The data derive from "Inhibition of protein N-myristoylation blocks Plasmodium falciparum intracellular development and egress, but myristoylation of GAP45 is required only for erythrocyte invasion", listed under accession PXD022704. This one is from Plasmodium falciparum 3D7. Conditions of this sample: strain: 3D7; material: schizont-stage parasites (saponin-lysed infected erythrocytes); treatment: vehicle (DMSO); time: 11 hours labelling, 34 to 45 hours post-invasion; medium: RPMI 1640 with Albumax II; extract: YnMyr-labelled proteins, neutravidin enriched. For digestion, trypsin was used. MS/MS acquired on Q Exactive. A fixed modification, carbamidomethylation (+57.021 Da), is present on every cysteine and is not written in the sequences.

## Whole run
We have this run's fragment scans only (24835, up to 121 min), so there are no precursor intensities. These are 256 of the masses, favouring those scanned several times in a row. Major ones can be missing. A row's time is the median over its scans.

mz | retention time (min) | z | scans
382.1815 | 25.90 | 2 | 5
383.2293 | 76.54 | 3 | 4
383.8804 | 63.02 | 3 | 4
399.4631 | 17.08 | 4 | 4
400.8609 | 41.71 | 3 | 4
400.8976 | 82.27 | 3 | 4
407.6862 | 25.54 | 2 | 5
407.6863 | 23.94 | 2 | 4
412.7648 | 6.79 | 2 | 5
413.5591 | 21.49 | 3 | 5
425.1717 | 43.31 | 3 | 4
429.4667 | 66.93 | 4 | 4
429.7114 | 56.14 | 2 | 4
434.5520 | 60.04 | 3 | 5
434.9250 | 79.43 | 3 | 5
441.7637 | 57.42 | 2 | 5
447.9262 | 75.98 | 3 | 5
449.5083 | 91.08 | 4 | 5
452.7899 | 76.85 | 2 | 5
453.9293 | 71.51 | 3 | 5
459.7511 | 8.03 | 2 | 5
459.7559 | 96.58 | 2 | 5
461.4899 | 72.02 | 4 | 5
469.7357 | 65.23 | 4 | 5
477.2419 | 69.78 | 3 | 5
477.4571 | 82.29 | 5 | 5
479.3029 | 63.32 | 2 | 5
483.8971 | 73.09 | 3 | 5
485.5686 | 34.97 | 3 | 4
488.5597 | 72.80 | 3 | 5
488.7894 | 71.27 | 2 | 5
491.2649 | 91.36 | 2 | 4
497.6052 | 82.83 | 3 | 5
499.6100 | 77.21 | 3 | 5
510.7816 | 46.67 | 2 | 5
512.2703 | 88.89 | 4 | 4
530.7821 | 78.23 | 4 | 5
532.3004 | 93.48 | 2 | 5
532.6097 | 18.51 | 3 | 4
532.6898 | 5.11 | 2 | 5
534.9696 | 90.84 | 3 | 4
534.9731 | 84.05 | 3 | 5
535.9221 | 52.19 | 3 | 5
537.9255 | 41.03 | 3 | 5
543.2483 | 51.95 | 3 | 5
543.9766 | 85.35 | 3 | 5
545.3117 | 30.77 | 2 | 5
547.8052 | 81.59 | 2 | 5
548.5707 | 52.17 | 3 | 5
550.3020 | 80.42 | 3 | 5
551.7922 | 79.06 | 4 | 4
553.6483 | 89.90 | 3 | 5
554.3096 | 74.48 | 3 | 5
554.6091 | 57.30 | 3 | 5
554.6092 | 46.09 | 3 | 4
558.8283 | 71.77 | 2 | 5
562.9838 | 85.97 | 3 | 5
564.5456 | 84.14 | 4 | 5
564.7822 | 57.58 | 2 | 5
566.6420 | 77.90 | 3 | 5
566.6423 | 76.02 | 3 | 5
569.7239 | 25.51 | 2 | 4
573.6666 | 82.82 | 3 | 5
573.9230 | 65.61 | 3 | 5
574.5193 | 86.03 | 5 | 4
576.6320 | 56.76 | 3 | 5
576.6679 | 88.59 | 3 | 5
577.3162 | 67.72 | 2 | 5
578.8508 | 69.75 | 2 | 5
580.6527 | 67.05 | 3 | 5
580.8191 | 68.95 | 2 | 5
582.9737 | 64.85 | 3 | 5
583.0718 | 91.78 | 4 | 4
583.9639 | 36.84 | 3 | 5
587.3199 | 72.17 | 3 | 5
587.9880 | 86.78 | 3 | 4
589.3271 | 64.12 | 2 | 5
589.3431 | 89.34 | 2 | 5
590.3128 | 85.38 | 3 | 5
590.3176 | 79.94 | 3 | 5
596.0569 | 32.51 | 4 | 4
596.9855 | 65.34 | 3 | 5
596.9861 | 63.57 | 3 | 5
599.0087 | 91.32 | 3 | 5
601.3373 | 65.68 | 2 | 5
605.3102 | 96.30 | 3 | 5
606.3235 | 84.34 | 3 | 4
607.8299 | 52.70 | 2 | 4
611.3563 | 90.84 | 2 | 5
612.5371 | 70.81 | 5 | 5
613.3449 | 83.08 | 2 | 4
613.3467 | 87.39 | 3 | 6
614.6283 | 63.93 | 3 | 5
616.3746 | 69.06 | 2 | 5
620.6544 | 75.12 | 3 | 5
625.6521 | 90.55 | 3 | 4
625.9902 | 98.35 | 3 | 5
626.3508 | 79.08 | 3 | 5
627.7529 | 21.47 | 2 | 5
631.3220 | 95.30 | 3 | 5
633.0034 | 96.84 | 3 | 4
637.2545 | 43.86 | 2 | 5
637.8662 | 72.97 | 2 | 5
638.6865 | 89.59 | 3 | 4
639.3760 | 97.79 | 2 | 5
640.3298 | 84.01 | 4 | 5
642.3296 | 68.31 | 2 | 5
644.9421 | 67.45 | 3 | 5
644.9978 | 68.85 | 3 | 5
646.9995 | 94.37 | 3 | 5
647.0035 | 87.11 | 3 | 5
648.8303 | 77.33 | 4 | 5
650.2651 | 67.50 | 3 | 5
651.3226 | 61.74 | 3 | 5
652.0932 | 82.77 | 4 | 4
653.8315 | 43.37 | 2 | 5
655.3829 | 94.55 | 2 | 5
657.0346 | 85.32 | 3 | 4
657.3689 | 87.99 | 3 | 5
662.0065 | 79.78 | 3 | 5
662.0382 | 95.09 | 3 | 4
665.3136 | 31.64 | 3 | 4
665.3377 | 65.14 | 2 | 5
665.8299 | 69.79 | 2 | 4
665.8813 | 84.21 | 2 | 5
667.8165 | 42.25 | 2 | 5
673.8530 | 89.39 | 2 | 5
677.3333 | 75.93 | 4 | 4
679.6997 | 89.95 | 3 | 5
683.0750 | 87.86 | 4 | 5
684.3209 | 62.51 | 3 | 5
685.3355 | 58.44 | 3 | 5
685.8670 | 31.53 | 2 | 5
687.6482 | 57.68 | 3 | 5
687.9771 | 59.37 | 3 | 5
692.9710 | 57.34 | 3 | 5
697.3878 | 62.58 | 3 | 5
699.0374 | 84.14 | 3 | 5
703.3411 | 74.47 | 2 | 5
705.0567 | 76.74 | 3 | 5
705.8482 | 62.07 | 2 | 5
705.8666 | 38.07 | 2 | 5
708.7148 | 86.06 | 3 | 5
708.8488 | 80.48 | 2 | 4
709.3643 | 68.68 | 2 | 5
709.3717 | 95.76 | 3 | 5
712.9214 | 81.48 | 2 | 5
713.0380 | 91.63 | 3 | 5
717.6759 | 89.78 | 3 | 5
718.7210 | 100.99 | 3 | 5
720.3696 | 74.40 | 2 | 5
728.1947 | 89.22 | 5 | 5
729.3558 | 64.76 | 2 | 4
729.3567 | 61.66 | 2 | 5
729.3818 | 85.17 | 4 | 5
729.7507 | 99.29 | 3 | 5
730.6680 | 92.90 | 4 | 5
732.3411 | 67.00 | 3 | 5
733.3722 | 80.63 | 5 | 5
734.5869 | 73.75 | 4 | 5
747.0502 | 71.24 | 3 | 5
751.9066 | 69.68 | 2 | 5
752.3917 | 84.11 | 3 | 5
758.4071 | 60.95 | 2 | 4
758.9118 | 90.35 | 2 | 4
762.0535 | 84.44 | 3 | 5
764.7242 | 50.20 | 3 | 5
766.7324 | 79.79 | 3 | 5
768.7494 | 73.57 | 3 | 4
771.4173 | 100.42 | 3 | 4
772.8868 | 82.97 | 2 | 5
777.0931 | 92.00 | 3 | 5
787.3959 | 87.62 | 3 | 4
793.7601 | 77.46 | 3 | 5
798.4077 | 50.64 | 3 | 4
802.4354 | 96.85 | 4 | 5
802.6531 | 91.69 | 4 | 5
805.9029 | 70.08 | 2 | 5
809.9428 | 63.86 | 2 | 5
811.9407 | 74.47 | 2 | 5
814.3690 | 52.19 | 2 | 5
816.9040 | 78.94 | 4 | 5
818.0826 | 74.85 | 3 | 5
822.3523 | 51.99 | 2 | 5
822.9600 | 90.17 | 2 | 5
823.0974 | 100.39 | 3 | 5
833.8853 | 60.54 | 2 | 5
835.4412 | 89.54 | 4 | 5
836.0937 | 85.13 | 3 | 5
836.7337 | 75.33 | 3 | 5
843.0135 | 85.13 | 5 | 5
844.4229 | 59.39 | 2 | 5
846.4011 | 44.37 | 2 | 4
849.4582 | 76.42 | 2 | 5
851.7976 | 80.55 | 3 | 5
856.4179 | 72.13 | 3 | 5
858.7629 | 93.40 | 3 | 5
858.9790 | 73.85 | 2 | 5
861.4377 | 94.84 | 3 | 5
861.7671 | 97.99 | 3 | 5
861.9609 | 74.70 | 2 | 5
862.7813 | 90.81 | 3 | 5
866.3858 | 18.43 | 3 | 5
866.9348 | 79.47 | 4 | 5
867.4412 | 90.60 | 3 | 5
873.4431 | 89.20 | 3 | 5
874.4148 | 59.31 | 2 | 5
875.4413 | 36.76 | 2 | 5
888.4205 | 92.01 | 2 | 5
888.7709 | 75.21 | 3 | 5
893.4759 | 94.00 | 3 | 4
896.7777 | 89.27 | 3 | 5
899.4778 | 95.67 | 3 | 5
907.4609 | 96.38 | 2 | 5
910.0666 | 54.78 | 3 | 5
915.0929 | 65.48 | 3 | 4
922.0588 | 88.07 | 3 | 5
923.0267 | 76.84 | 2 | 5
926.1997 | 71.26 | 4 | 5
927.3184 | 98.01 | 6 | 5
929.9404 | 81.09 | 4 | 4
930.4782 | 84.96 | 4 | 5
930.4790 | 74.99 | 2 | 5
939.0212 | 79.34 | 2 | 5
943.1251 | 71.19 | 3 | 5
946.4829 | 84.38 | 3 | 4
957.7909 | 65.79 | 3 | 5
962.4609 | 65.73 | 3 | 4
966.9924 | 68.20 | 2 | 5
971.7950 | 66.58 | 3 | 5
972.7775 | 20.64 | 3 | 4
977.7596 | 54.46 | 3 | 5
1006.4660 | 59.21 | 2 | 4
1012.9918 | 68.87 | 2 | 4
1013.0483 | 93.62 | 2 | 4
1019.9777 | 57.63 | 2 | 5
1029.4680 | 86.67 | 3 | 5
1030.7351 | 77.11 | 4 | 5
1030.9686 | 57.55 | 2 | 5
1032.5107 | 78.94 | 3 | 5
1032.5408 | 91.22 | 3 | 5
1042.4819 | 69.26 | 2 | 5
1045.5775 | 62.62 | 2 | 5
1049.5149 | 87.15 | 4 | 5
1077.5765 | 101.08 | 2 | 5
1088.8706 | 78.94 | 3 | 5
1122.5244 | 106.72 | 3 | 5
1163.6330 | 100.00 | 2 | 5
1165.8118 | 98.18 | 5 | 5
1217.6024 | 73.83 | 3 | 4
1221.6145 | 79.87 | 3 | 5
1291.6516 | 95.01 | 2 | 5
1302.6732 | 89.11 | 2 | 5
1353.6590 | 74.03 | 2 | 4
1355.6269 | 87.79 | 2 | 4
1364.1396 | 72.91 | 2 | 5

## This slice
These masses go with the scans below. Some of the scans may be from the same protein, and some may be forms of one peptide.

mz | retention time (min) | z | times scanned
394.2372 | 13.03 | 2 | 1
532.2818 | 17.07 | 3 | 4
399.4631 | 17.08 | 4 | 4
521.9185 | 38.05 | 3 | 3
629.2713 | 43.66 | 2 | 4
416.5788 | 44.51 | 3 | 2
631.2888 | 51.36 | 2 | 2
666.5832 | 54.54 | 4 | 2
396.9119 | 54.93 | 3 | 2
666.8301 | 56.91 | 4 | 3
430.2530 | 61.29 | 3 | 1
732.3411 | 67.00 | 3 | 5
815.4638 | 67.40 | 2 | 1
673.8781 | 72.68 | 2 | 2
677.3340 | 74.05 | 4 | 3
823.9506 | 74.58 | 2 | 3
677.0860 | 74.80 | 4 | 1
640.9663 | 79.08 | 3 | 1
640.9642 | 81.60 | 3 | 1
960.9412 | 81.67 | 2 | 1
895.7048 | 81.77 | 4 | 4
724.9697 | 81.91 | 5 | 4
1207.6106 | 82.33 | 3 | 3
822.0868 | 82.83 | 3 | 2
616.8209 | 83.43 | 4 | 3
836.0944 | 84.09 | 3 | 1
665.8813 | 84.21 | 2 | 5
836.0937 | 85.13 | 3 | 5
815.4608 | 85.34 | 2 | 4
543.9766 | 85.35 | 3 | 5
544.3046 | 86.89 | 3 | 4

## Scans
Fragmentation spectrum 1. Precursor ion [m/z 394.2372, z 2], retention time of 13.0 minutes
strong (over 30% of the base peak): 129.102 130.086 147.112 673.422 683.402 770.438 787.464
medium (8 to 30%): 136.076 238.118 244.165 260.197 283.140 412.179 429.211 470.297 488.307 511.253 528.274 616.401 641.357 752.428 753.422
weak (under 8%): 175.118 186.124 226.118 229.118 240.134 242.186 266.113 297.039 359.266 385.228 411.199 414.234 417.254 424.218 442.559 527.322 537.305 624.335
Suggested sequence: NGKEVLK - 0.99
From: Avidin (AVD, P02701, Gallus gallus), a common contaminant
Ion assignments:
| m/z | ion |
|---|---|
| 129.102 | y1-H2O |
| 130.086 | y1-NH3 |
| 147.112 | y1 |
| 186.124 | internal GK |
| 229.118 | internal EV |
| 242.186 | y2-H2O |
| 260.197 | y2 |
| 283.140 | b3-NH3 |
| 359.266 | y3 |
| 385.228 | precursor-H2O^2 |
| 411.199 | b4-H2O |
| 412.179 | b4-NH3 |
| 414.234 | internal GKEV |
| 429.211 | b4 |
| 470.297 | y4-H2O |
| 488.307 | y4 |
| 511.253 | b5-NH3 |
| 528.274 | b5 |
| 616.401 | y5 |
| 624.335 | b6-NH3 |
| 641.357 | b6 |
| 673.422 | y6 |
| 787.464 | precursor |

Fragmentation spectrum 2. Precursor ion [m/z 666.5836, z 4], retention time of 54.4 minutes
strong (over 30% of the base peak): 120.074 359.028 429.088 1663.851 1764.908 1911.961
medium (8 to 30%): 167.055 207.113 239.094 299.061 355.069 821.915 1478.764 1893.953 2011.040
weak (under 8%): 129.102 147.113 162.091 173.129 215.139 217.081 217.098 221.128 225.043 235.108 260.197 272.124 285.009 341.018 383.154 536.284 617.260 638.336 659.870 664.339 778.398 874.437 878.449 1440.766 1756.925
Suggested sequence: FSESTTVFTGQCFIDRNGKEVLK - 0.90
From: Avidin (AVD, P02701, Gallus gallus), a common contaminant
Ion assignments:
| m/z | ion |
|---|---|
| 129.102 | y1-H2O |
| 147.113 | y1 |
| 207.113 | a2 |
| 217.081 | internal SE |
| 217.098 | b2-H2O |
| 235.108 | b2 |
| 260.197 | y2 |
| 536.284 | y13^3 |
| 659.870 | y11^2 |
| 874.437 | y15-NH3^2 |
| 1478.764 | y12 |
| 1663.851 | y14 |
| 1764.908 | y15 |
| 1893.953 | y16-H2O |
| 1911.961 | y16 |
| 2011.040 | y17 |

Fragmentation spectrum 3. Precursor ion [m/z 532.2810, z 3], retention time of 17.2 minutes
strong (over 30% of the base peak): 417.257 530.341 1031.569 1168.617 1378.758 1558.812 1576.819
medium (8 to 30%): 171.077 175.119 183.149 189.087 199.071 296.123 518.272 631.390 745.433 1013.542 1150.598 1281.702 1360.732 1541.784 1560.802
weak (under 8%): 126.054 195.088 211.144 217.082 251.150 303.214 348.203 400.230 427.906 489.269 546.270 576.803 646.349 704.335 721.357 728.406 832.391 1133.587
Suggested sequence: ESPLHGTQNTINKR - 0.99
From: Avidin (AVD, P02701, Gallus gallus), a common contaminant
Ion assignments:
| m/z | ion |
|---|---|
| 175.119 | y1 |
| 183.149 | internal PL-CO |
| 189.087 | a2 |
| 195.088 | internal HG |
| 199.071 | b2-H2O |
| 211.144 | internal PL |
| 217.082 | b2 |
| 251.150 | internal LH |
| 296.123 | b3-H2O |
| 303.214 | y2 |
| 348.203 | internal PLH |
| 400.230 | y3-NH3 |
| 417.257 | y3 |
| 427.906 | y11^3 |
| 489.269 | y13^3 |
| 530.341 | y4 |
| 546.270 | b5-H2O |
| 631.390 | y5 |
| 704.335 | b7-H2O |
| 728.406 | y6-NH3 |
| 745.433 | y6 |
| 832.391 | b8-H2O |
| 1013.542 | y9-H2O |
| 1031.569 | y9 |
| 1150.598 | y10-H2O |
| 1168.617 | y10 |
| 1281.702 | y11 |
| 1378.758 | y12 |

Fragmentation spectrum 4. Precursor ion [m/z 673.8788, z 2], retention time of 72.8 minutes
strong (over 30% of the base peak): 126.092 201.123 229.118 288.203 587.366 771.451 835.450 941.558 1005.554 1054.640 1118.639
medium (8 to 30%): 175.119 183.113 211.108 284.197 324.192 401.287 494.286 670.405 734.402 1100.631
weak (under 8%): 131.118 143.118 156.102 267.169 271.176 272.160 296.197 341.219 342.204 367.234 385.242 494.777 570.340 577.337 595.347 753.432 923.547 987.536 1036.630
Suggested sequence: EVLK(+42.01)TM(+15.99)WLLR - 0.90
From: Avidin (AVD, P02701, Gallus gallus), a common contaminant
Ion assignments:
| m/z | ion |
|---|---|
| 126.092 | immonium K(ac)-NH3 |
| 143.118 | immonium K(ac) |
| 175.119 | y1 |
| 201.123 | a2 |
| 211.108 | b2-H2O |
| 229.118 | b2 |
| 271.176 | y2-NH3 |
| 272.160 | internal K(+42.01)T |
| 284.197 | internal LK(+42.01) |
| 288.203 | y2 |
| 324.192 | b3-H2O |
| 342.204 | b3 |
| 367.234 | internal LK(+42.01)T-H2O |
| 385.242 | internal LK(+42.01)T |
| 401.287 | y3 |
| 570.340 | y4-NH3 |
| 587.366 | y4 |
| 595.347 | b5-H2O |
| 670.405 | y5-CH4SO |
| 734.402 | y5 |
| 771.451 | y6-CH4SO |
| 835.450 | y6 |
| 941.558 | y7-CH4SO |
| 987.536 | y7-H2O |
| 1005.554 | y7 |
| 1054.640 | y8-CH4SO |
| 1100.631 | y8-H2O |
| 1118.639 | y8 |

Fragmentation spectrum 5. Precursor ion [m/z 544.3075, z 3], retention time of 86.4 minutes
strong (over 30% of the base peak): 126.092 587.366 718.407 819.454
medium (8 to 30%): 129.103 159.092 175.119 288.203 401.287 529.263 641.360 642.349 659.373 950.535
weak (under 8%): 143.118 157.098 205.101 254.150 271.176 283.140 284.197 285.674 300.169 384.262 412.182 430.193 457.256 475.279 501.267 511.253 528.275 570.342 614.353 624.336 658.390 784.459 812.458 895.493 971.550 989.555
Relative to scan 4, this peptide measures about 284.16 Da heavier. Recurring here: scan 4's y1, y2, y3 and y4.
Suggested sequence: NGKEVLK(+43.01)TMWLLR - 0.90
From: Avidin (AVD, P02701, Gallus gallus), a common contaminant
Ion assignments:
| m/z | ion |
|---|---|
| 159.092 | immonium W |
| 175.119 | y1 |
| 271.176 | y2-NH3 |
| 283.140 | b3-NH3 |
| 285.674 | y4-NH3^2 |
| 288.203 | y2 |
| 300.169 | b3 |
| 384.262 | y3-NH3 |
| 401.287 | y3 |
| 412.182 | b4-NH3 |
| 457.256 | b8^2 |
| 511.253 | b5-NH3 |
| 528.275 | b5 |
| 570.342 | y4-NH3 |
| 587.366 | y4 |
| 624.336 | b6-NH3 |
| 641.360 | b6 |
| 718.407 | y5 |
| 812.458 | b7 |
| 819.454 | y6 |
| 895.493 | b8-H2O |

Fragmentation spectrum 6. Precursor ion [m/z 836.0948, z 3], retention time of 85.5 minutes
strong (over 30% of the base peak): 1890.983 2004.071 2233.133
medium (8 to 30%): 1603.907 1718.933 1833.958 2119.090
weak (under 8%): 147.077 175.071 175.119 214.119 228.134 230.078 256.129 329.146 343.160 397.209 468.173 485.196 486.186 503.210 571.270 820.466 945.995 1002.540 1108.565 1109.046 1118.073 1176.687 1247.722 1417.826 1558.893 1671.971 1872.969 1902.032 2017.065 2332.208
Suggested sequence: SSVNDIGDDWK(+42.01)ATRVGINIFTR - 0.60 or something unlisted - 0.40
From: Avidin (AVD, P02701, Gallus gallus), a common contaminant, if the peptide is right
Ion assignments:
| m/z | ion |
|---|---|
| 147.077 | a2 |
| 175.071 | b2 |
| 175.119 | y1 |
| 214.119 | internal VN |
| 228.134 | internal IN |
| 230.078 | internal ND |
| 256.129 | b3-H2O |
| 329.146 | internal VND |
| 343.160 | internal NDI |
| 485.196 | b5-H2O |
| 486.186 | b5-NH3 |
| 503.210 | b5 |
| 820.466 | y7 |
| 945.995 | y16^2 |
| 1002.540 | y17^2 |
| 1108.565 | y19-NH3^2 |
| 1176.687 | y10 |
| 1247.722 | y11 |
| 1417.826 | y12 |
| 1603.907 | y13 |
| 1718.933 | y14 |
| 1833.958 | y15 |
| 1872.969 | y16-H2O |
| 1890.983 | y16 |
| 2004.071 | y17 |
| 2119.090 | y18 |
| 2233.133 | y19 |
| 2332.208 | y20 |

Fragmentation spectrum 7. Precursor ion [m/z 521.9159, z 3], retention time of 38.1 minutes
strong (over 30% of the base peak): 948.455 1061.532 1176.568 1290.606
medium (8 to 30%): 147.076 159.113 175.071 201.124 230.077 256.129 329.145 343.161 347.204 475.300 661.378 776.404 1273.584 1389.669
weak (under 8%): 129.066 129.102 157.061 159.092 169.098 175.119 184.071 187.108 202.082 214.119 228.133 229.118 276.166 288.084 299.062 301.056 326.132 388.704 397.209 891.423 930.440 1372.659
Suggested sequence: SSVNDIGDDWKATR - 0.99
From: Avidin (AVD, P02701, Gallus gallus), a common contaminant
Ion assignments:
| m/z | ion |
|---|---|
| 147.076 | a2 |
| 157.061 | b2-H2O |
| 159.092 | immonium W |
| 159.113 | internal SV-CO |
| 169.098 | internal SV-H2O |
| 175.071 | b2 |
| 175.119 | y1 |
| 187.108 | internal SV |
| 201.124 | internal DI-CO |
| 202.082 | internal ND-CO |
| 214.119 | internal VN |
| 229.118 | internal DI |
| 230.077 | internal ND |
| 256.129 | b3-H2O |
| 276.166 | y2 |
| 288.084 | internal GDD |
| 329.145 | internal VND |
| 343.161 | internal NDI |
| 347.204 | y3 |
| 388.704 | y6^2 |
| 475.300 | y4 |
| 661.378 | y5 |
| 776.404 | y6 |
| 891.423 | y7 |
| 930.440 | y8-H2O |
| 948.455 | y8 |
| 1061.532 | y9 |
| 1176.568 | y10 |
| 1273.584 | y11-NH3 |
| 1290.606 | y11 |
| 1372.659 | y12-NH3 |
| 1389.669 | y12 |

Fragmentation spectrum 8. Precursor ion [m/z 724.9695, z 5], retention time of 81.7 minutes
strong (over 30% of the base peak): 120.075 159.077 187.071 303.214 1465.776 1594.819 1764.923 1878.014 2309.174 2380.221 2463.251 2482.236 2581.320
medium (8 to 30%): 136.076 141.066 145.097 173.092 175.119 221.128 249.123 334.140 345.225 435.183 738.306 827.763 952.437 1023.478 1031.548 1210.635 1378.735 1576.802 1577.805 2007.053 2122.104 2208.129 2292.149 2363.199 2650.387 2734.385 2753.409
Suggested sequence: unidentified

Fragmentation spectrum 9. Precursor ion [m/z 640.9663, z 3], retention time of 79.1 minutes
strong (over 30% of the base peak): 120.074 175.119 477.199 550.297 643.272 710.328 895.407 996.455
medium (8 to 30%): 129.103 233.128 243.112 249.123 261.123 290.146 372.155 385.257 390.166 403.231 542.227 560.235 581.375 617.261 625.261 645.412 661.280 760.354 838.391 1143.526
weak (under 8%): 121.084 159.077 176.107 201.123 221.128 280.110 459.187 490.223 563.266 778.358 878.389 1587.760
Suggested sequence: (+26.02)-FSESTTVFTGQCFIDR - 0.85 or something unlisted - 0.15
From: Avidin (AVD, P02701, Gallus gallus), a common contaminant
Ion assignments:
| m/z | ion |
|---|---|
| 159.077 | internal TG |
| 175.119 | y1 |
| 201.123 | internal TV |
| 221.128 | internal FT-CO |
| 233.128 | a2 |
| 243.112 | b2-H2O |
| 249.123 | internal FT |
| 261.123 | b2 |
| 290.146 | y2 |
| 372.155 | b3-H2O |
| 390.166 | b3 |
| 403.231 | y3 |
| 459.187 | b4-H2O |
| 477.199 | b4 |
| 490.223 | y8-NH3^2 |
| 550.297 | y4 |
| 560.235 | b5-H2O |
| 563.266 | y9-H2O^2 |
| 661.280 | b6-H2O |
| 710.328 | y5 |
| 760.354 | b7-H2O |
| 778.358 | b7 |
| 838.391 | y6 |
| 878.389 | y7-NH3 |
| 895.407 | y7 |
| 996.455 | y8 |
| 1143.526 | y9 |

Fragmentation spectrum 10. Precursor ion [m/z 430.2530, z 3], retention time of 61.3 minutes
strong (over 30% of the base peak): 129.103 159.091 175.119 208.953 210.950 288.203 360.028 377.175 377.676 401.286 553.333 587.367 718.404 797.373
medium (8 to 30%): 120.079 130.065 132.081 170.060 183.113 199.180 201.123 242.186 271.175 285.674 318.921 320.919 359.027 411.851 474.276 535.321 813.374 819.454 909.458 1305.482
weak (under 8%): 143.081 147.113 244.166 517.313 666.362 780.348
Compared with scan 4, the neutral mass is about 58.01 Da lighter. Recurring here: that scan's y1, y2, y3 and y4.
Suggested sequence: EVLKTMWLLR - 0.99
From: Avidin (AVD, P02701, Gallus gallus), a common contaminant
Ion assignments:
| m/z | ion |
|---|---|
| 159.091 | immonium W |
| 175.119 | y1 |
| 201.123 | a2 |
| 242.186 | internal LK |
| 271.175 | y2-NH3 |
| 285.674 | y4-NH3^2 |
| 288.203 | y2 |
| 401.286 | y3 |
| 474.276 | y7^2 |
| 553.333 | b5-H2O |
| 587.367 | y4 |
| 718.404 | y5 |
| 819.454 | y6 |

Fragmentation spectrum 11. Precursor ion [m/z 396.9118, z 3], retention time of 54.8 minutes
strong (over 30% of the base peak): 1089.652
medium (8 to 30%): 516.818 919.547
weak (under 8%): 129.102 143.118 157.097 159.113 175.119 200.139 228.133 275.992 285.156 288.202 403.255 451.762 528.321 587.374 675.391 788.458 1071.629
Suggested sequence: VGINIFTRLR - 0.99
From: Avidin (AVD, P02701, Gallus gallus), a common contaminant
Ion assignments:
| m/z | ion |
|---|---|
| 129.102 | a2 |
| 157.097 | b2 |
| 175.119 | y1 |
| 200.139 | internal IN-CO |
| 228.133 | internal IN |
| 285.156 | internal GIN |
| 288.202 | y2 |
| 403.255 | y6^2 |
| 451.762 | y7-NH3^2 |
| 516.818 | y8^2 |
| 528.321 | y4-NH3 |
| 675.391 | y5-NH3 |
| 919.547 | y7 |
| 1089.652 | y9 |

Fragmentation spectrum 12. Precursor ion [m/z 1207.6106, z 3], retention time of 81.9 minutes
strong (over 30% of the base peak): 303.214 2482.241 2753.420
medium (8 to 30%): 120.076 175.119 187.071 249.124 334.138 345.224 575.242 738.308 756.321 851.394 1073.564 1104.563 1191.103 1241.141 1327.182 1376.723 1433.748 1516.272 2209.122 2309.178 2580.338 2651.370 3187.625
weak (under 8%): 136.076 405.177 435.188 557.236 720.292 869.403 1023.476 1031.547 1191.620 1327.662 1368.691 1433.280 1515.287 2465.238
Suggested sequence: GEFTGTYITAVTATSNEIKESPLHGTQNTINK(+42.01)R - 0.15 or GEFTGTYITAVTATSNEIK(+42.01)ESPLHGTQNTINKR - 0.15 or something unlisted - 0.70
From: Avidin (AVD, P02701, Gallus gallus), a common contaminant, if the peptide is right
Ion assignments for the first candidate:
| m/z | ion |
|---|---|
| 136.076 | immonium Y |
| 175.119 | y1 |
| 187.071 | b2 |
| 334.138 | b3 |
| 345.224 | y2 |
| 435.188 | b4 |
| 575.242 | b6-H2O |
| 738.308 | b7-H2O |
| 756.321 | b7 |
| 851.394 | b8-H2O |
| 869.403 | b8 |
| 1023.476 | b10-H2O |
| 1073.564 | y9 |
| 1104.563 | y19^2 |
| 1241.141 | y22^2 |
| 1376.723 | y25^2 |
| 2309.178 | y20 |
| 2580.338 | y23 |
| 2651.370 | y24 |

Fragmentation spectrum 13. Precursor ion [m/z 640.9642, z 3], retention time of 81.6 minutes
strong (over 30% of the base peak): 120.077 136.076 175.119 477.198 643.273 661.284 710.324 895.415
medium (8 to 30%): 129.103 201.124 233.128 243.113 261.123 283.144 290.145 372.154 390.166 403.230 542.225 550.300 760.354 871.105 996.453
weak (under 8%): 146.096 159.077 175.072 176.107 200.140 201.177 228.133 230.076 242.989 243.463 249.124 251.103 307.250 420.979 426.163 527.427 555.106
Same precursor as scan 9, but 3 min later. The peaks in common include that scan's b4, y1, y2, y3, y4, y5, y7 and y8.
Suggested sequence: (+26.02)-FSESTTVFTGQCFIDR - 0.90
From: Avidin (AVD, P02701, Gallus gallus), a common contaminant
Ion assignments:
| m/z | ion |
|---|---|
| 146.096 | a1 |
| 159.077 | internal TG |
| 175.119 | y1 |
| 201.124 | internal TV |
| 233.128 | a2 |
| 243.113 | b2-H2O |
| 249.124 | internal FT |
| 261.123 | b2 |
| 290.145 | y2 |
| 372.154 | b3-H2O |
| 390.166 | b3 |
| 403.230 | y3 |
| 477.198 | b4 |
| 550.300 | y4 |
| 661.284 | b6-H2O |
| 710.324 | y5 |
| 760.354 | b7-H2O |
| 895.415 | y7 |
| 996.453 | y8 |

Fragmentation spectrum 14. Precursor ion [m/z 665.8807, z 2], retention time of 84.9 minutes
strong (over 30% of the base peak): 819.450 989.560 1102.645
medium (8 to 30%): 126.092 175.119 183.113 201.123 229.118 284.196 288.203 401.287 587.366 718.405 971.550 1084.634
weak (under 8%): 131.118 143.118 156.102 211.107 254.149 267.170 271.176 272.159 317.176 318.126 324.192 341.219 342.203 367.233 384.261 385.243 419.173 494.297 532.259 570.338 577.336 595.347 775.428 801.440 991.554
Relative to scan 4, this peptide measures about 16.00 Da lighter. The peaks in common include scan 4's b2, b3, y1, y2, y3 and y4. Moved by the same mass: scan 4's y5 to 718.405, y6 to 819.450, y7 to 989.560, y8 to 1102.645.
Suggested sequence: EVLK(+42.01)TMWLLR - 0.90
From: Avidin (AVD, P02701, Gallus gallus), a common contaminant
Ion assignments:
| m/z | ion |
|---|---|
| 126.092 | immonium K(ac)-NH3 |
| 143.118 | immonium K(ac) |
| 175.119 | y1 |
| 201.123 | a2 |
| 211.107 | b2-H2O |
| 229.118 | b2 |
| 254.149 | internal K(+42.01)T-H2O |
| 271.176 | y2-NH3 |
| 272.159 | internal K(+42.01)T |
| 284.196 | internal LK(+42.01) |
| 288.203 | y2 |
| 318.126 | internal MW |
| 324.192 | b3-H2O |
| 342.203 | b3 |
| 367.233 | internal LK(+42.01)T-H2O |
| 384.261 | y3-NH3 |
| 385.243 | internal LK(+42.01)T |
| 401.287 | y3 |
| 419.173 | internal TMW |
| 494.297 | b4-H2O |
| 532.259 | internal TMWL |
| 570.338 | y4-NH3 |
| 587.366 | y4 |
| 595.347 | b5-H2O |
| 718.405 | y5 |
| 801.440 | y6-H2O |
| 819.450 | y6 |
| 971.550 | y7-H2O |
| 989.560 | y7 |
| 1084.634 | y8-H2O |
| 1102.645 | y8 |

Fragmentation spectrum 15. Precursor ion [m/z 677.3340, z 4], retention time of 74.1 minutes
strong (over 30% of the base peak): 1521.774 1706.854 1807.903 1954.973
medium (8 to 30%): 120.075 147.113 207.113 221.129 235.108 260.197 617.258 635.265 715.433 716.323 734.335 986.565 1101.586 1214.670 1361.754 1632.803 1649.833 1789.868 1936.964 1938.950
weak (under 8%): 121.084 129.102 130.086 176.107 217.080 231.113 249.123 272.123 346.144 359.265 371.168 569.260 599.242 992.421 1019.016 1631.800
Compared with scan 2, this peptide measures about 43.00 Da heavier. Shared peaks include scan 2's b2, y1 and y2. Moved by the same mass: that scan's y12 to 1521.774, y14 to 1706.854, y15 to 1807.903, y16 to 1954.973.
Suggested sequence: FSESTTVFTGQCFIDRNGK(+43.01)EVLK - 0.85 or something unlisted - 0.15
From: Avidin (AVD, P02701, Gallus gallus), a common contaminant
Ion assignments:
| m/z | ion |
|---|---|
| 129.102 | y1-H2O |
| 130.086 | y1-NH3 |
| 147.113 | y1 |
| 207.113 | a2 |
| 217.080 | internal SE |
| 221.129 | internal FT-CO |
| 231.113 | internal FT-H2O |
| 235.108 | b2 |
| 249.123 | internal FT |
| 260.197 | y2 |
| 346.144 | b3-H2O |
| 359.265 | y3 |
| 635.265 | b6-H2O |
| 734.335 | b7-H2O |
| 986.565 | y8 |
| 1019.016 | y17-NH3^2 |
| 1101.586 | y9 |
| 1214.670 | y10 |
| 1361.754 | y11 |
| 1521.774 | y12 |
| 1631.800 | y13-H2O |
| 1632.803 | y13-NH3 |
| 1649.833 | y13 |
| 1706.854 | y14 |
| 1789.868 | y15-H2O |
| 1807.903 | y15 |
| 1936.964 | y16-H2O |
| 1954.973 | y16 |

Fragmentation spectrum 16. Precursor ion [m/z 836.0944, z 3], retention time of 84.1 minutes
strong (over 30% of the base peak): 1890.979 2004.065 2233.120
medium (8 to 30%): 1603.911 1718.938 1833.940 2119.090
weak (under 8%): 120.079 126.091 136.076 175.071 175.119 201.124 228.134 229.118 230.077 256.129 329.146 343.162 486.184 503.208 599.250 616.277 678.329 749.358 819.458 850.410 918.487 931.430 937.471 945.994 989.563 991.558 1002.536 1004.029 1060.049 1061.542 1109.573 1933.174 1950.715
Suggested sequence: not identified

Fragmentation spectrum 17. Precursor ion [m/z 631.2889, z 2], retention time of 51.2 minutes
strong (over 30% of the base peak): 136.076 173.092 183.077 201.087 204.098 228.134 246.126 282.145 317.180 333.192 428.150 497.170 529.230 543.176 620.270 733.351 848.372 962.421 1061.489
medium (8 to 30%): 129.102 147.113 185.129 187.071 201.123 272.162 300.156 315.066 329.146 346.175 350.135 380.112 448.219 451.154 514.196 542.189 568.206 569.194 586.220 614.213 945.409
Suggested sequence: (+26.02)-SSVNDIGDDWK - 0.85 or something unlisted - 0.15
From: Avidin (AVD, P02701, Gallus gallus), a common contaminant
Ion assignments:
| m/z | ion |
|---|---|
| 129.102 | y1-H2O |
| 147.113 | y1 |
| 173.092 | a2 |
| 183.077 | b2-H2O |
| 201.087 | b2 |
| 272.162 | a3 |
| 282.145 | b3-H2O |
| 300.156 | b3 |
| 329.146 | internal VND |
| 333.192 | y2 |
| 448.219 | y3 |
| 529.230 | b5 |
| 620.270 | y5 |
| 733.351 | y6 |
| 848.372 | y7 |
| 962.421 | y8 |
| 1061.489 | y9 |

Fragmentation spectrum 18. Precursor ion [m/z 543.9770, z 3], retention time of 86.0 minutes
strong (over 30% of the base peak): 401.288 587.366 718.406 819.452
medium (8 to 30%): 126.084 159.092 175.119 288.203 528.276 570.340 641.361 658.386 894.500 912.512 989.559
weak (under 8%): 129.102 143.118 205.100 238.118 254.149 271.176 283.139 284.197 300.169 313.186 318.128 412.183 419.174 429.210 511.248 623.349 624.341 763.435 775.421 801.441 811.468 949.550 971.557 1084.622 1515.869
Against scan 14, this peptide measures about 299.16 Da heavier. The peaks in common include that scan's y1, y2, y3, y4, y5, y6 and y7. Shifted by that mass: that scan's b2 to 528.276 (b5 here), b3 to 641.361 (b6 here).
Suggested sequence: NGKEVLK(+42.01)TMWLLR - 0.90
From: Avidin (AVD, P02701, Gallus gallus), a common contaminant
Ion assignments:
| m/z | ion |
|---|---|
| 143.118 | immonium K(ac) |
| 159.092 | immonium W |
| 175.119 | y1 |
| 271.176 | y2-NH3 |
| 283.139 | b3-NH3 |
| 284.197 | internal LK(+42.01) |
| 288.203 | y2 |
| 300.169 | b3 |
| 318.128 | internal MW |
| 401.288 | y3 |
| 412.183 | b4-NH3 |
| 419.174 | internal TMW |
| 429.210 | b4 |
| 511.248 | b5-NH3 |
| 528.276 | b5 |
| 570.340 | y4-NH3 |
| 587.366 | y4 |
| 623.349 | b6-H2O |
| 624.341 | b6-NH3 |
| 641.361 | b6 |
| 718.406 | y5 |
| 801.441 | y6-H2O |
| 811.468 | b7 |
| 819.452 | y6 |
| 894.500 | b8-H2O |
| 912.512 | b8 |
| 971.557 | y7-H2O |
| 989.559 | y7 |
| 1084.622 | y8-H2O |
| 1515.869 | y12 |

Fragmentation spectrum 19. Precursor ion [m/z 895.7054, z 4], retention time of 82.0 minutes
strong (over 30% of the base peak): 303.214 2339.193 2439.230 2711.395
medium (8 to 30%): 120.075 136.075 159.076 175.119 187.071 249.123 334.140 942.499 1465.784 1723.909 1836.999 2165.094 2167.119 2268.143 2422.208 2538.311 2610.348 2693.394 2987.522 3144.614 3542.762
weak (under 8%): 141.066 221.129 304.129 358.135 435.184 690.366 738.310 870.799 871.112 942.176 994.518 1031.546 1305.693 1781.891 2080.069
Suggested sequence: GEFTGTYITAVTATSNEIKESPLHGTQNTIN(+0.98)KR - 0.90
From: Avidin (AVD, P02701, Gallus gallus), a common contaminant
Ion assignments:
| m/z | ion |
|---|---|
| 136.075 | immonium Y |
| 159.076 | a2 |
| 175.119 | y1 |
| 187.071 | b2 |
| 221.129 | internal FT-CO |
| 249.123 | internal FT |
| 303.214 | y2 |
| 334.140 | b3 |
| 435.184 | b4 |
| 690.366 | y12^2 |
| 738.310 | b7-H2O |
| 870.799 | y24^3 |
| 942.176 | y26^3 |
| 1031.546 | y18-H2O^2 |
| 1305.693 | y24^2 |
| 1723.909 | y15 |
| 1836.999 | y16 |
| 2080.069 | y18 |
| 2167.119 | y19 |
| 2268.143 | y20 |
| 2339.193 | y21 |
| 2422.208 | y22-H2O |
| 2610.348 | y24 |
| 2693.394 | y25-H2O |
| 2711.395 | y25 |
| 2987.522 | y27 |

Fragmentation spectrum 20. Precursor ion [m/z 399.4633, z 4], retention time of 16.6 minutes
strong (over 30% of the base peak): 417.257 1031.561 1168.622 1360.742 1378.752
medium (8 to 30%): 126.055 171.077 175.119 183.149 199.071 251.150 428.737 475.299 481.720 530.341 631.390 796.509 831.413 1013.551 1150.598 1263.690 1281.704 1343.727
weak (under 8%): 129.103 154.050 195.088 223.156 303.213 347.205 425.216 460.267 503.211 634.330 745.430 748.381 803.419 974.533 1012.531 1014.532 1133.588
The same neutral mass as scan 3, at another charge. The peaks in common include that scan's y3, y4, y5, y6, y9, y10, y11 and y12.
Suggested sequence: ESPLHGTQNTINKR - 0.99
From: Avidin (AVD, P02701, Gallus gallus), a common contaminant
Ion assignments:
| m/z | ion |
|---|---|
| 175.119 | y1 |
| 195.088 | internal HG |
| 199.071 | b2-H2O |
| 223.156 | internal LH-CO |
| 251.150 | internal LH |
| 303.213 | y2 |
| 417.257 | y3 |
| 428.737 | y7-NH3^2 |
| 530.341 | y4 |
| 631.390 | y5 |
| 634.330 | internal PLHGTQ |
| 745.430 | y6 |
| 974.533 | y8 |
| 1013.551 | y9-H2O |
| 1014.532 | y9-NH3 |
| 1031.561 | y9 |
| 1150.598 | y10-H2O |
| 1168.622 | y10 |
| 1263.690 | y11-H2O |
| 1281.704 | y11 |
| 1360.742 | y12-H2O |
| 1378.752 | y12 |

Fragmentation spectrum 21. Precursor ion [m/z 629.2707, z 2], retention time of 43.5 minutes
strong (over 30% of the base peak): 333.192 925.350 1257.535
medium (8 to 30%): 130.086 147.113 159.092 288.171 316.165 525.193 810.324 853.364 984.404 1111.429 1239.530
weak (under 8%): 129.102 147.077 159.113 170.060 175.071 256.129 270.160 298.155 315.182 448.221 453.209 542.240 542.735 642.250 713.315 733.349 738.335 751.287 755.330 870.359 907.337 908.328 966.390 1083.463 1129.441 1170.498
Relative to scan 17, the neutral mass is about 4.04 Da lighter. The peaks in common include that scan's y1, y2 and y3.
Suggested sequence: SSVNDIGDDWK, carrying a sodium ion in place of a proton (+21.982 Da) at an undetermined site - 0.90
From: Avidin (AVD, P02701, Gallus gallus), a common contaminant
Ion assignments:
| m/z | ion |
|---|---|
| 129.102 | y1-H2O |
| 130.086 | y1-NH3 |
| 147.077 | a2 |
| 147.113 | y1 |
| 159.092 | immonium W |
| 175.071 | b2 |
| 256.129 | b3-H2O |
| 315.182 | y2-H2O |
| 316.165 | y2-NH3 |
| 333.192 | y2 |
| 448.221 | y3 |
| 542.240 | y9^2 |
| 642.250 | y5 |
| 755.330 | y6 |
| 810.324 | b8 |
| 870.359 | y7 |
| 907.337 | b9-H2O |
| 908.328 | b9-NH3 |
| 925.350 | b9 |
| 966.390 | y8-H2O |
| 984.404 | y8 |
| 1083.463 | y9 |
| 1111.429 | b10 |
| 1170.498 | y10 |
| 1257.535 | precursor |

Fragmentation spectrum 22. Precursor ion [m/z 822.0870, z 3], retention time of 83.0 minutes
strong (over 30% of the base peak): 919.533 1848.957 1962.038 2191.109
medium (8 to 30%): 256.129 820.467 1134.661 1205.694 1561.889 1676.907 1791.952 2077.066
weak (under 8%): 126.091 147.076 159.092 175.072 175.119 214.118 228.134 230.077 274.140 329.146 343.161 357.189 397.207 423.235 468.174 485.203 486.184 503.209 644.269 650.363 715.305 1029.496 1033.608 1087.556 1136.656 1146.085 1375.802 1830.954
Against scan 7, the neutral mass is about 900.51 Da heavier. Recurring here: that scan's b2 and y1. Shifted by that mass: that scan's y4 to 1375.802 (y12 here), y5 to 1561.889 (y13 here), y6 to 1676.907 (y14 here), y7 to 1791.952 (y15 here), y8 to 1848.957 (y16 here).
Suggested sequence: SSVNDIGDDWKATRVGINIFTR - 0.99
From: Avidin (AVD, P02701, Gallus gallus), a common contaminant
Ion assignments:
| m/z | ion |
|---|---|
| 147.076 | a2 |
| 159.092 | immonium W |
| 175.072 | b2 |
| 175.119 | y1 |
| 214.118 | internal VN |
| 228.134 | internal IN |
| 230.077 | internal ND |
| 256.129 | b3-H2O |
| 274.140 | b3 |
| 329.146 | internal VND |
| 343.161 | internal NDI |
| 423.235 | y3 |
| 485.203 | b5-H2O |
| 486.184 | b5-NH3 |
| 503.209 | b5 |
| 650.363 | y5 |
| 820.467 | y7 |
| 919.533 | y8 |
| 1087.556 | y19-NH3^2 |
| 1375.802 | y12 |
| 1561.889 | y13 |
| 1676.907 | y14 |
| 1791.952 | y15 |
| 1830.954 | y16-H2O |
| 1848.957 | y16 |
| 1962.038 | y17 |
| 2077.066 | y18 |
| 2191.109 | y19 |

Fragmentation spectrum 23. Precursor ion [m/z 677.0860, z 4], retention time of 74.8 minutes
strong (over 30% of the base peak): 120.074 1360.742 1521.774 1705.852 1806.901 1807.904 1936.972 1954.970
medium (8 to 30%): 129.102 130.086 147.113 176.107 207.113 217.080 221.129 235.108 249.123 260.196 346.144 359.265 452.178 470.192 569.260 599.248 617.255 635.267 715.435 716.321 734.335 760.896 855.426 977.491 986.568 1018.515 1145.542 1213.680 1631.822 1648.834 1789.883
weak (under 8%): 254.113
Against scan 2, this peptide measures about 42.01 Da heavier. Shared peaks include scan 2's b2, y1 and y2. Shifted by that mass: scan 2's y14 to 1705.852, y15 to 1806.901.
Suggested sequence: FSESTTVFTGQCFIDRNGK(+42.01)EVLK - 0.85 or something unlisted - 0.15
From: Avidin (AVD, P02701, Gallus gallus), a common contaminant
Ion assignments:
| m/z | ion |
|---|---|
| 129.102 | y1-H2O |
| 130.086 | y1-NH3 |
| 147.113 | y1 |
| 207.113 | a2 |
| 217.080 | internal SE |
| 221.129 | internal FT-CO |
| 235.108 | b2 |
| 249.123 | internal FT |
| 260.196 | y2 |
| 346.144 | b3-H2O |
| 359.265 | y3 |
| 635.267 | b6-H2O |
| 715.435 | y6 |
| 734.335 | b7-H2O |
| 760.896 | y12^2 |
| 977.491 | y16^2 |
| 1018.515 | y17-NH3^2 |
| 1213.680 | y10 |
| 1360.742 | y11 |
| 1631.822 | y13-NH3 |
| 1648.834 | y13 |
| 1705.852 | y14 |
| 1789.883 | y15-NH3 |
| 1806.901 | y15 |
| 1807.904 | y15 M+1 |
| 1936.972 | y16-NH3 |

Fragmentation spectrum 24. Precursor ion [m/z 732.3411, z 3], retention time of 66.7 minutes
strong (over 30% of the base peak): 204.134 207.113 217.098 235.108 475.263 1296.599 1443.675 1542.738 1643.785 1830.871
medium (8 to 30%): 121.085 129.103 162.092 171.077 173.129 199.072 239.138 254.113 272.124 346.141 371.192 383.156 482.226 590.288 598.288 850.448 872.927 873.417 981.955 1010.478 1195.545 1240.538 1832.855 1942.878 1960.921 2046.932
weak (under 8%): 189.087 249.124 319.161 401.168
Relative to scan 2, the neutral mass is about 468.30 Da lighter. Recurring here: that scan's b2. Shifted by that mass: scan 2's y12 to 1010.478 (y8 here), y14 to 1195.545 (y10 here), y15 to 1296.599 (y11 here), y16 to 1443.675 (y12 here), y17 to 1542.738 (y13 here).
Suggested sequence: FSESTTVFTGQCFIDRN(+0.98)GK - 0.99
From: Avidin (AVD, P02701, Gallus gallus), a common contaminant
Ion assignments:
| m/z | ion |
|---|---|
| 129.103 | y1-H2O |
| 171.077 | internal ST-H2O |
| 189.087 | internal ST |
| 204.134 | y2 |
| 207.113 | a2 |
| 217.098 | b2-H2O |
| 235.108 | b2 |
| 249.124 | internal FT |
| 319.161 | y3 |
| 346.141 | b3-H2O |
| 475.263 | y4 |
| 590.288 | y5 |
| 598.288 | y10^2 |
| 850.448 | y7 |
| 872.927 | y15^2 |
| 1010.478 | y8 |
| 1195.545 | y10 |
| 1296.599 | y11 |
| 1443.675 | y12 |
| 1542.738 | y13 |
| 1643.785 | y14 |
| 1942.878 | y17-H2O |
| 1960.921 | y17 |

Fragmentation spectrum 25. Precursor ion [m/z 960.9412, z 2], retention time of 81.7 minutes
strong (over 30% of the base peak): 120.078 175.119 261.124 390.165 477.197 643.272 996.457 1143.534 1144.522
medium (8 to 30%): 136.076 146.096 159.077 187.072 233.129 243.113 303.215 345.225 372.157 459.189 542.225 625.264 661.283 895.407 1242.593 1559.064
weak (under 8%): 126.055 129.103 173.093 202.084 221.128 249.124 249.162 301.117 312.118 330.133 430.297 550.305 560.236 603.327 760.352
Same neutral mass as scan 13, in a different charge state and at about the same time. The peaks in common include scan 13's b2, b3, b4, y1, y4, y7 and y8.
Suggested sequence: (+26.02)-FSESTTVFTGQCFIDR - 0.85 or something unlisted - 0.15
From: Avidin (AVD, P02701, Gallus gallus), a common contaminant
Ion assignments:
| m/z | ion |
|---|---|
| 120.078 | immonium F |
| 146.096 | a1 |
| 159.077 | internal TG |
| 175.119 | y1 |
| 221.128 | internal FT-CO |
| 233.129 | a2 |
| 243.113 | b2-H2O |
| 249.124 | internal FT |
| 261.124 | b2 |
| 372.157 | b3-H2O |
| 390.165 | b3 |
| 459.189 | b4-H2O |
| 477.197 | b4 |
| 550.305 | y4 |
| 560.236 | b5-H2O |
| 661.283 | b6-H2O |
| 760.352 | b7-H2O |
| 895.407 | y7 |
| 996.457 | y8 |
| 1143.534 | y9 |
| 1242.593 | y10 |

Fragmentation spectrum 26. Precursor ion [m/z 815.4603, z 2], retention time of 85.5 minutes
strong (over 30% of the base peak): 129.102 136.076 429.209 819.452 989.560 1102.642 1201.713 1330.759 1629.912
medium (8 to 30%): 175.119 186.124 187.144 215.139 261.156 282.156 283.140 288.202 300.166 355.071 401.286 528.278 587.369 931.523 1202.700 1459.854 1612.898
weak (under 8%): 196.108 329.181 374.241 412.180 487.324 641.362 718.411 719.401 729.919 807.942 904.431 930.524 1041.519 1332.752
Same neutral mass as scan 18, at another charge and at about the same time. The peaks in common include scan 18's b6, y1, y2, y3, y4, y5, y6 and y7.
Suggested sequence: NGKEVLK(+42.01)TMWLLR - 0.90
From: Avidin (AVD, P02701, Gallus gallus), a common contaminant
Ion assignments:
| m/z | ion |
|---|---|
| 175.119 | y1 |
| 186.124 | internal GK |
| 282.156 | b3-H2O |
| 283.140 | b3-NH3 |
| 288.202 | y2 |
| 300.166 | b3 |
| 401.286 | y3 |
| 412.180 | b4-NH3 |
| 429.209 | b4 |
| 528.278 | b5 |
| 587.369 | y4 |
| 641.362 | b6 |
| 718.411 | y5 |
| 719.401 | b12-H2O^2 |
| 819.452 | y6 |
| 989.560 | y7 |
| 1102.642 | y8 |
| 1201.713 | y9 |
| 1330.759 | y10 |
| 1629.912 | precursor |

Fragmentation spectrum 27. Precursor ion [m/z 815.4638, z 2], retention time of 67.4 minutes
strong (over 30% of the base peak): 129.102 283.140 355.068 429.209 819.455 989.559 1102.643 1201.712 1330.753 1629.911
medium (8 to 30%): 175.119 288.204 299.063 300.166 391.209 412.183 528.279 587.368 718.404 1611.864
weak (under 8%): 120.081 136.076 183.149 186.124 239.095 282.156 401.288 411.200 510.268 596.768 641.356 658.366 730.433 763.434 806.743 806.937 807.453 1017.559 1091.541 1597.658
Same neutral mass as scan 18, in a different charge state, but 19 min earlier. The peaks in common include scan 18's b6, y1, y2, y3, y4, y5, y6 and y7.
Suggested sequence: NGKEVLK(+42.01)TMWLLR - 0.90
From: Avidin (AVD, P02701, Gallus gallus), a common contaminant
Ion assignments:
| m/z | ion |
|---|---|
| 175.119 | y1 |
| 186.124 | internal GK |
| 282.156 | b3-H2O |
| 283.140 | b3-NH3 |
| 288.204 | y2 |
| 300.166 | b3 |
| 401.288 | y3 |
| 411.200 | b4-H2O |
| 412.183 | b4-NH3 |
| 429.209 | b4 |
| 510.268 | b5-H2O |
| 528.279 | b5 |
| 587.368 | y4 |
| 641.356 | b6 |
| 718.404 | y5 |
| 806.937 | precursor-NH3^2 |
| 819.455 | y6 |
| 989.559 | y7 |
| 1102.643 | y8 |
| 1201.712 | y9 |
| 1330.753 | y10 |
| 1629.911 | precursor |

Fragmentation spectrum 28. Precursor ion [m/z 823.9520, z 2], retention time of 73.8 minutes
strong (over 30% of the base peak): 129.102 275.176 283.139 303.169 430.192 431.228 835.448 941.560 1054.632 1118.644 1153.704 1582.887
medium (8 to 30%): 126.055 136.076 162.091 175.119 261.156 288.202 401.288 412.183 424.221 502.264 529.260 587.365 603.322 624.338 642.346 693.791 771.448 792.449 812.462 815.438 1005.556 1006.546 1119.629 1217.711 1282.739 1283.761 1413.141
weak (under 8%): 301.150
Relative to scan 5, the neutral mass is about 15.99 Da heavier. The peaks in common include that scan's b7, y1, y2, y3 and y4. Shifted by that mass: scan 5's y6 to 835.448.
Suggested sequence: NGKEVLK(+43.01)TM(+15.99)WLLR - 0.90
From: Avidin (AVD, P02701, Gallus gallus), a common contaminant
Ion assignments:
| m/z | ion |
|---|---|
| 175.119 | y1 |
| 283.139 | b3-NH3 |
| 288.202 | y2 |
| 401.288 | y3 |
| 412.183 | b4-NH3 |
| 587.365 | y4 |
| 624.338 | b6-NH3 |
| 771.448 | y6-CH4SO |
| 812.462 | b7 |
| 815.438 | precursor-NH3^2 |
| 835.448 | y6 |
| 1006.546 | y7 |
| 1119.629 | y8 |

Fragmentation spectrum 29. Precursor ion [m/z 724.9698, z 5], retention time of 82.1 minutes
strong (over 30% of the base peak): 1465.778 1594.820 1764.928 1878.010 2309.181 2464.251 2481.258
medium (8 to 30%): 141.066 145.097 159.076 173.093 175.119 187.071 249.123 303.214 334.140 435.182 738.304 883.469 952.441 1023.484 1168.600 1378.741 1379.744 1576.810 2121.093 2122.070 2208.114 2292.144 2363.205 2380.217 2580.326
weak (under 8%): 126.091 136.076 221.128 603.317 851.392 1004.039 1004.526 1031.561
Compared with scan 19, this peptide measures about 41.02 Da heavier. Shared peaks include scan 19's b2, b3, b4, y1 and y2. Moved by the same mass: that scan's y15 to 1764.928, y16 to 1878.010, y18 to 2121.093, y19 to 2208.114, y20 to 2309.181.
Suggested sequence: GEFTGTYITAVTATSNEIK(+42.01)ESPLHGTQNTINKR - 0.90
From: Avidin (AVD, P02701, Gallus gallus), a common contaminant
Ion assignments:
| m/z | ion |
|---|---|
| 126.091 | immonium K(ac)-NH3 |
| 136.076 | immonium Y |
| 145.097 | internal TA-CO |
| 159.076 | a2 |
| 173.093 | internal TA |
| 175.119 | y1 |
| 187.071 | b2 |
| 221.128 | internal FT-CO |
| 249.123 | internal FT |
| 303.214 | y2 |
| 334.140 | b3 |
| 435.182 | b4 |
| 738.304 | b7-H2O |
| 851.392 | b8-H2O |
| 952.441 | b9-H2O |
| 1004.039 | y17^2 |
| 1023.484 | b10-H2O |
| 1031.561 | y9 |
| 1168.600 | y10 |
| 1378.741 | y12 |
| 1379.744 | y12 M+1 |
| 1465.778 | y13 |
| 1576.810 | y14-H2O |
| 1594.820 | y14 |
| 1764.928 | y15 |
| 1878.010 | y16 |
| 2121.093 | y18 |
| 2208.114 | y19 |
| 2292.144 | y20-NH3 |
| 2309.181 | y20 |
| 2363.205 | y21-NH3 |
| 2380.217 | y21 |
| 2464.251 | y22-NH3 |
| 2481.258 | y22 |
| 2580.326 | y23 |

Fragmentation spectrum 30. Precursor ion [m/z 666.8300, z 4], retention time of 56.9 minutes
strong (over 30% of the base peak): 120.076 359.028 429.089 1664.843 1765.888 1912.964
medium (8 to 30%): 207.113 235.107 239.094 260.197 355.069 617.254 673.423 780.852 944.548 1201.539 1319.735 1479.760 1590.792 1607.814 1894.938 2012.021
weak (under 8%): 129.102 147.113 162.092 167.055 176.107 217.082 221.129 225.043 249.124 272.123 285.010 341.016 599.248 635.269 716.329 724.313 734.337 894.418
Compared with scan 2, this peptide measures about 0.99 Da heavier. Recurring here: scan 2's b2, y1 and y2. Shifted by that mass: scan 2's y12 to 1479.760, y14 to 1664.843, y15 to 1765.888, y16 to 1912.964, y17 to 2012.021.
Suggested sequence: FSESTTVFTGQCFIDRN(+0.98)GKEVLK - 0.98
From: Avidin (AVD, P02701, Gallus gallus), a common contaminant
Ion assignments:
| m/z | ion |
|---|---|
| 129.102 | y1-H2O |
| 147.113 | y1 |
| 207.113 | a2 |
| 217.082 | internal SE |
| 221.129 | internal FT-CO |
| 235.107 | b2 |
| 249.124 | internal FT |
| 260.197 | y2 |
| 635.269 | b6-H2O |
| 673.423 | y6 |
| 734.337 | b7-H2O |
| 944.548 | y8 |
| 1319.735 | y11 |
| 1479.760 | y12 |
| 1590.792 | y13-NH3 |
| 1607.814 | y13 |
| 1664.843 | y14 |
| 1765.888 | y15 |
| 1894.938 | y16-H2O |
| 1912.964 | y16 |
| 2012.021 | y17 |

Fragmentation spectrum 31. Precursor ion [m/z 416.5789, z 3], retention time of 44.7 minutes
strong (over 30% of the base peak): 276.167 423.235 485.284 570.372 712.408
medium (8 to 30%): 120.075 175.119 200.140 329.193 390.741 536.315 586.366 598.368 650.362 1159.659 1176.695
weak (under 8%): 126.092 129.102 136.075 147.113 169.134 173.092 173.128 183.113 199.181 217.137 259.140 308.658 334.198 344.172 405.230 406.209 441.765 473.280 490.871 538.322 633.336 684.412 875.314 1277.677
Against scan 22, this peptide measures about 1216.52 Da lighter. Shared peaks include that scan's y1, y3 and y5.
Suggested sequence: ATRVGINIFTR - 0.99
From: Avidin (AVD, P02701, Gallus gallus), a common contaminant
Ion assignments:
| m/z | ion |
|---|---|
| 173.092 | b2 |
| 175.119 | y1 |
| 259.140 | y2-NH3 |
| 276.167 | y2 |
| 329.193 | b3 |
| 406.209 | y3-NH3 |
| 423.235 | y3 |
| 485.284 | b5 |
| 536.315 | y4 |
| 538.322 | y9^2 |
| 570.372 | a6 |
| 598.368 | b6 |
| 633.336 | y5-NH3 |
| 650.362 | y5 |
| 684.412 | a7 |
| 712.408 | b7 |
| 1159.659 | y10-NH3 |
| 1176.695 | y10 |

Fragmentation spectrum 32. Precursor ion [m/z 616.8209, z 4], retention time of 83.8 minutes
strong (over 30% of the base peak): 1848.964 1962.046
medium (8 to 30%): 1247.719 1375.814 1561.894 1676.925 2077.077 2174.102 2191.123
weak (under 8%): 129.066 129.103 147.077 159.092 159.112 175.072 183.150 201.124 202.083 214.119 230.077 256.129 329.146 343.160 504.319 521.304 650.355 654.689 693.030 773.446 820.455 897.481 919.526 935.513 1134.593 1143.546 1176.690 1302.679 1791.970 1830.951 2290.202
Same neutral mass as scan 22, in a different charge state. Shared peaks include that scan's y12, y13, y14, y15, y16, y17, y18 and y19.
Suggested sequence: SSVNDIGDDWKATRVGINIFTR - 0.99
From: Avidin (AVD, P02701, Gallus gallus), a common contaminant
Ion assignments:
| m/z | ion |
|---|---|
| 147.077 | a2 |
| 159.092 | immonium W |
| 175.072 | b2 |
| 202.083 | internal ND-CO |
| 214.119 | internal VN |
| 230.077 | internal ND |
| 256.129 | b3-H2O |
| 329.146 | internal VND |
| 343.160 | internal NDI |
| 521.304 | y13^3 |
| 650.355 | y5 |
| 654.689 | y17^3 |
| 693.030 | y18^3 |
| 820.455 | y7 |
| 919.526 | y8 |
| 1176.690 | y10 |
| 1247.719 | y11 |
| 1375.814 | y12 |
| 1561.894 | y13 |
| 1676.925 | y14 |
| 1791.970 | y15 |
| 1830.951 | y16-H2O |
| 1848.964 | y16 |
| 1962.046 | y17 |
| 2077.077 | y18 |
| 2174.102 | y19-NH3 |
| 2191.123 | y19 |
| 2290.202 | y20 |

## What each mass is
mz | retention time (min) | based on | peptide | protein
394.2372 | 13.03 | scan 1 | NGKEVLK | AVD of Gallus gallus, a contaminant
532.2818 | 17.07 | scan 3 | ESPLHGTQNTINKR | AVD of Gallus gallus, a contaminant
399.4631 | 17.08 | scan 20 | ESPLHGTQNTINKR | AVD of Gallus gallus, a contaminant
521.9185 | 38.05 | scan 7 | SSVNDIGDDWKATR | AVD of Gallus gallus, a contaminant
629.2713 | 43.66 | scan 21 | SSVNDIGDDWK and a sodium ion in place of a proton (+21.982 Da), position not fixed by the fragments | AVD of Gallus gallus, a contaminant
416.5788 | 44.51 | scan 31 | ATRVGINIFTR | AVD of Gallus gallus, a contaminant
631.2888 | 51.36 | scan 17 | (+26.02)-SSVNDIGDDWK | AVD of Gallus gallus, a contaminant
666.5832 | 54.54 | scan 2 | FSESTTVFTGQCFIDRNGKEVLK | AVD of Gallus gallus, a contaminant
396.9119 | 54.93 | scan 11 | VGINIFTRLR | AVD of Gallus gallus, a contaminant
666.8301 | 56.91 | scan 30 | FSESTTVFTGQCFIDRN(+0.98)GKEVLK | AVD of Gallus gallus, a contaminant
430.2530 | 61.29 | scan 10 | EVLKTMWLLR | AVD of Gallus gallus, a contaminant
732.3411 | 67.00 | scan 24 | FSESTTVFTGQCFIDRN(+0.98)GK | AVD of Gallus gallus, a contaminant
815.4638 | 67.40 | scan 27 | NGKEVLK(+42.01)TMWLLR | AVD of Gallus gallus, a contaminant
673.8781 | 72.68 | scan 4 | EVLK(+42.01)TM(+15.99)WLLR | AVD of Gallus gallus, a contaminant
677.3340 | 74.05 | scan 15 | FSESTTVFTGQCFIDRNGK(+43.01)EVLK | AVD of Gallus gallus, a contaminant
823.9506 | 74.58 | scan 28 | NGKEVLK(+43.01)TM(+15.99)WLLR | AVD of Gallus gallus, a contaminant
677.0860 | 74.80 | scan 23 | FSESTTVFTGQCFIDRNGK(+42.01)EVLK | AVD of Gallus gallus, a contaminant
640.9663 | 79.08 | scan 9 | (+26.02)-FSESTTVFTGQCFIDR | AVD of Gallus gallus, a contaminant
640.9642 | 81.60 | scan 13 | (+26.02)-FSESTTVFTGQCFIDR | AVD of Gallus gallus, a contaminant
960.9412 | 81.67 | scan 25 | (+26.02)-FSESTTVFTGQCFIDR | AVD of Gallus gallus, a contaminant
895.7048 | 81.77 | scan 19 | GEFTGTYITAVTATSNEIKESPLHGTQNTIN(+0.98)KR | AVD of Gallus gallus, a contaminant
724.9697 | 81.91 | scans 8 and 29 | GEFTGTYITAVTATSNEIK(+42.01)ESPLHGTQNTINKR | AVD of Gallus gallus, a contaminant
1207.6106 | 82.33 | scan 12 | GEFTGTYITAVTATSNEIKESPLHGTQNTINK(+42.01)R (only a guess) | AVD of Gallus gallus, a contaminant, if the peptide is right
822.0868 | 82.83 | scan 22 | SSVNDIGDDWKATRVGINIFTR | AVD of Gallus gallus, a contaminant
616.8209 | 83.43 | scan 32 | SSVNDIGDDWKATRVGINIFTR | AVD of Gallus gallus, a contaminant
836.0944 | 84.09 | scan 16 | unassigned | -
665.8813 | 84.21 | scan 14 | EVLK(+42.01)TMWLLR | AVD of Gallus gallus, a contaminant
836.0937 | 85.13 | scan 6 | SSVNDIGDDWK(+42.01)ATRVGINIFTR (uncertain) | AVD of Gallus gallus, a contaminant, if the peptide is right
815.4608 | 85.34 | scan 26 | NGKEVLK(+42.01)TMWLLR | AVD of Gallus gallus, a contaminant
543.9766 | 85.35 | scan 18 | NGKEVLK(+42.01)TMWLLR | AVD of Gallus gallus, a contaminant
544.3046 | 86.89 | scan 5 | NGKEVLK(+43.01)TMWLLR | AVD of Gallus gallus, a contaminant

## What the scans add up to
- Scans 1, 2, 3, 4, 5, 7, 9, 10, 11, 13, 14, 15, 17, 18, 19, 20, 21, 22, 23, 24, 25, 26, 27, 28, 29, 30, 31 and 32: 13 peptides of Avidin (AVD, P02701, Gallus gallus), a common contaminant. These scans cover residues 51-83 and 96-148 of its 152 residues. Scans 6 and 12 may belong here too.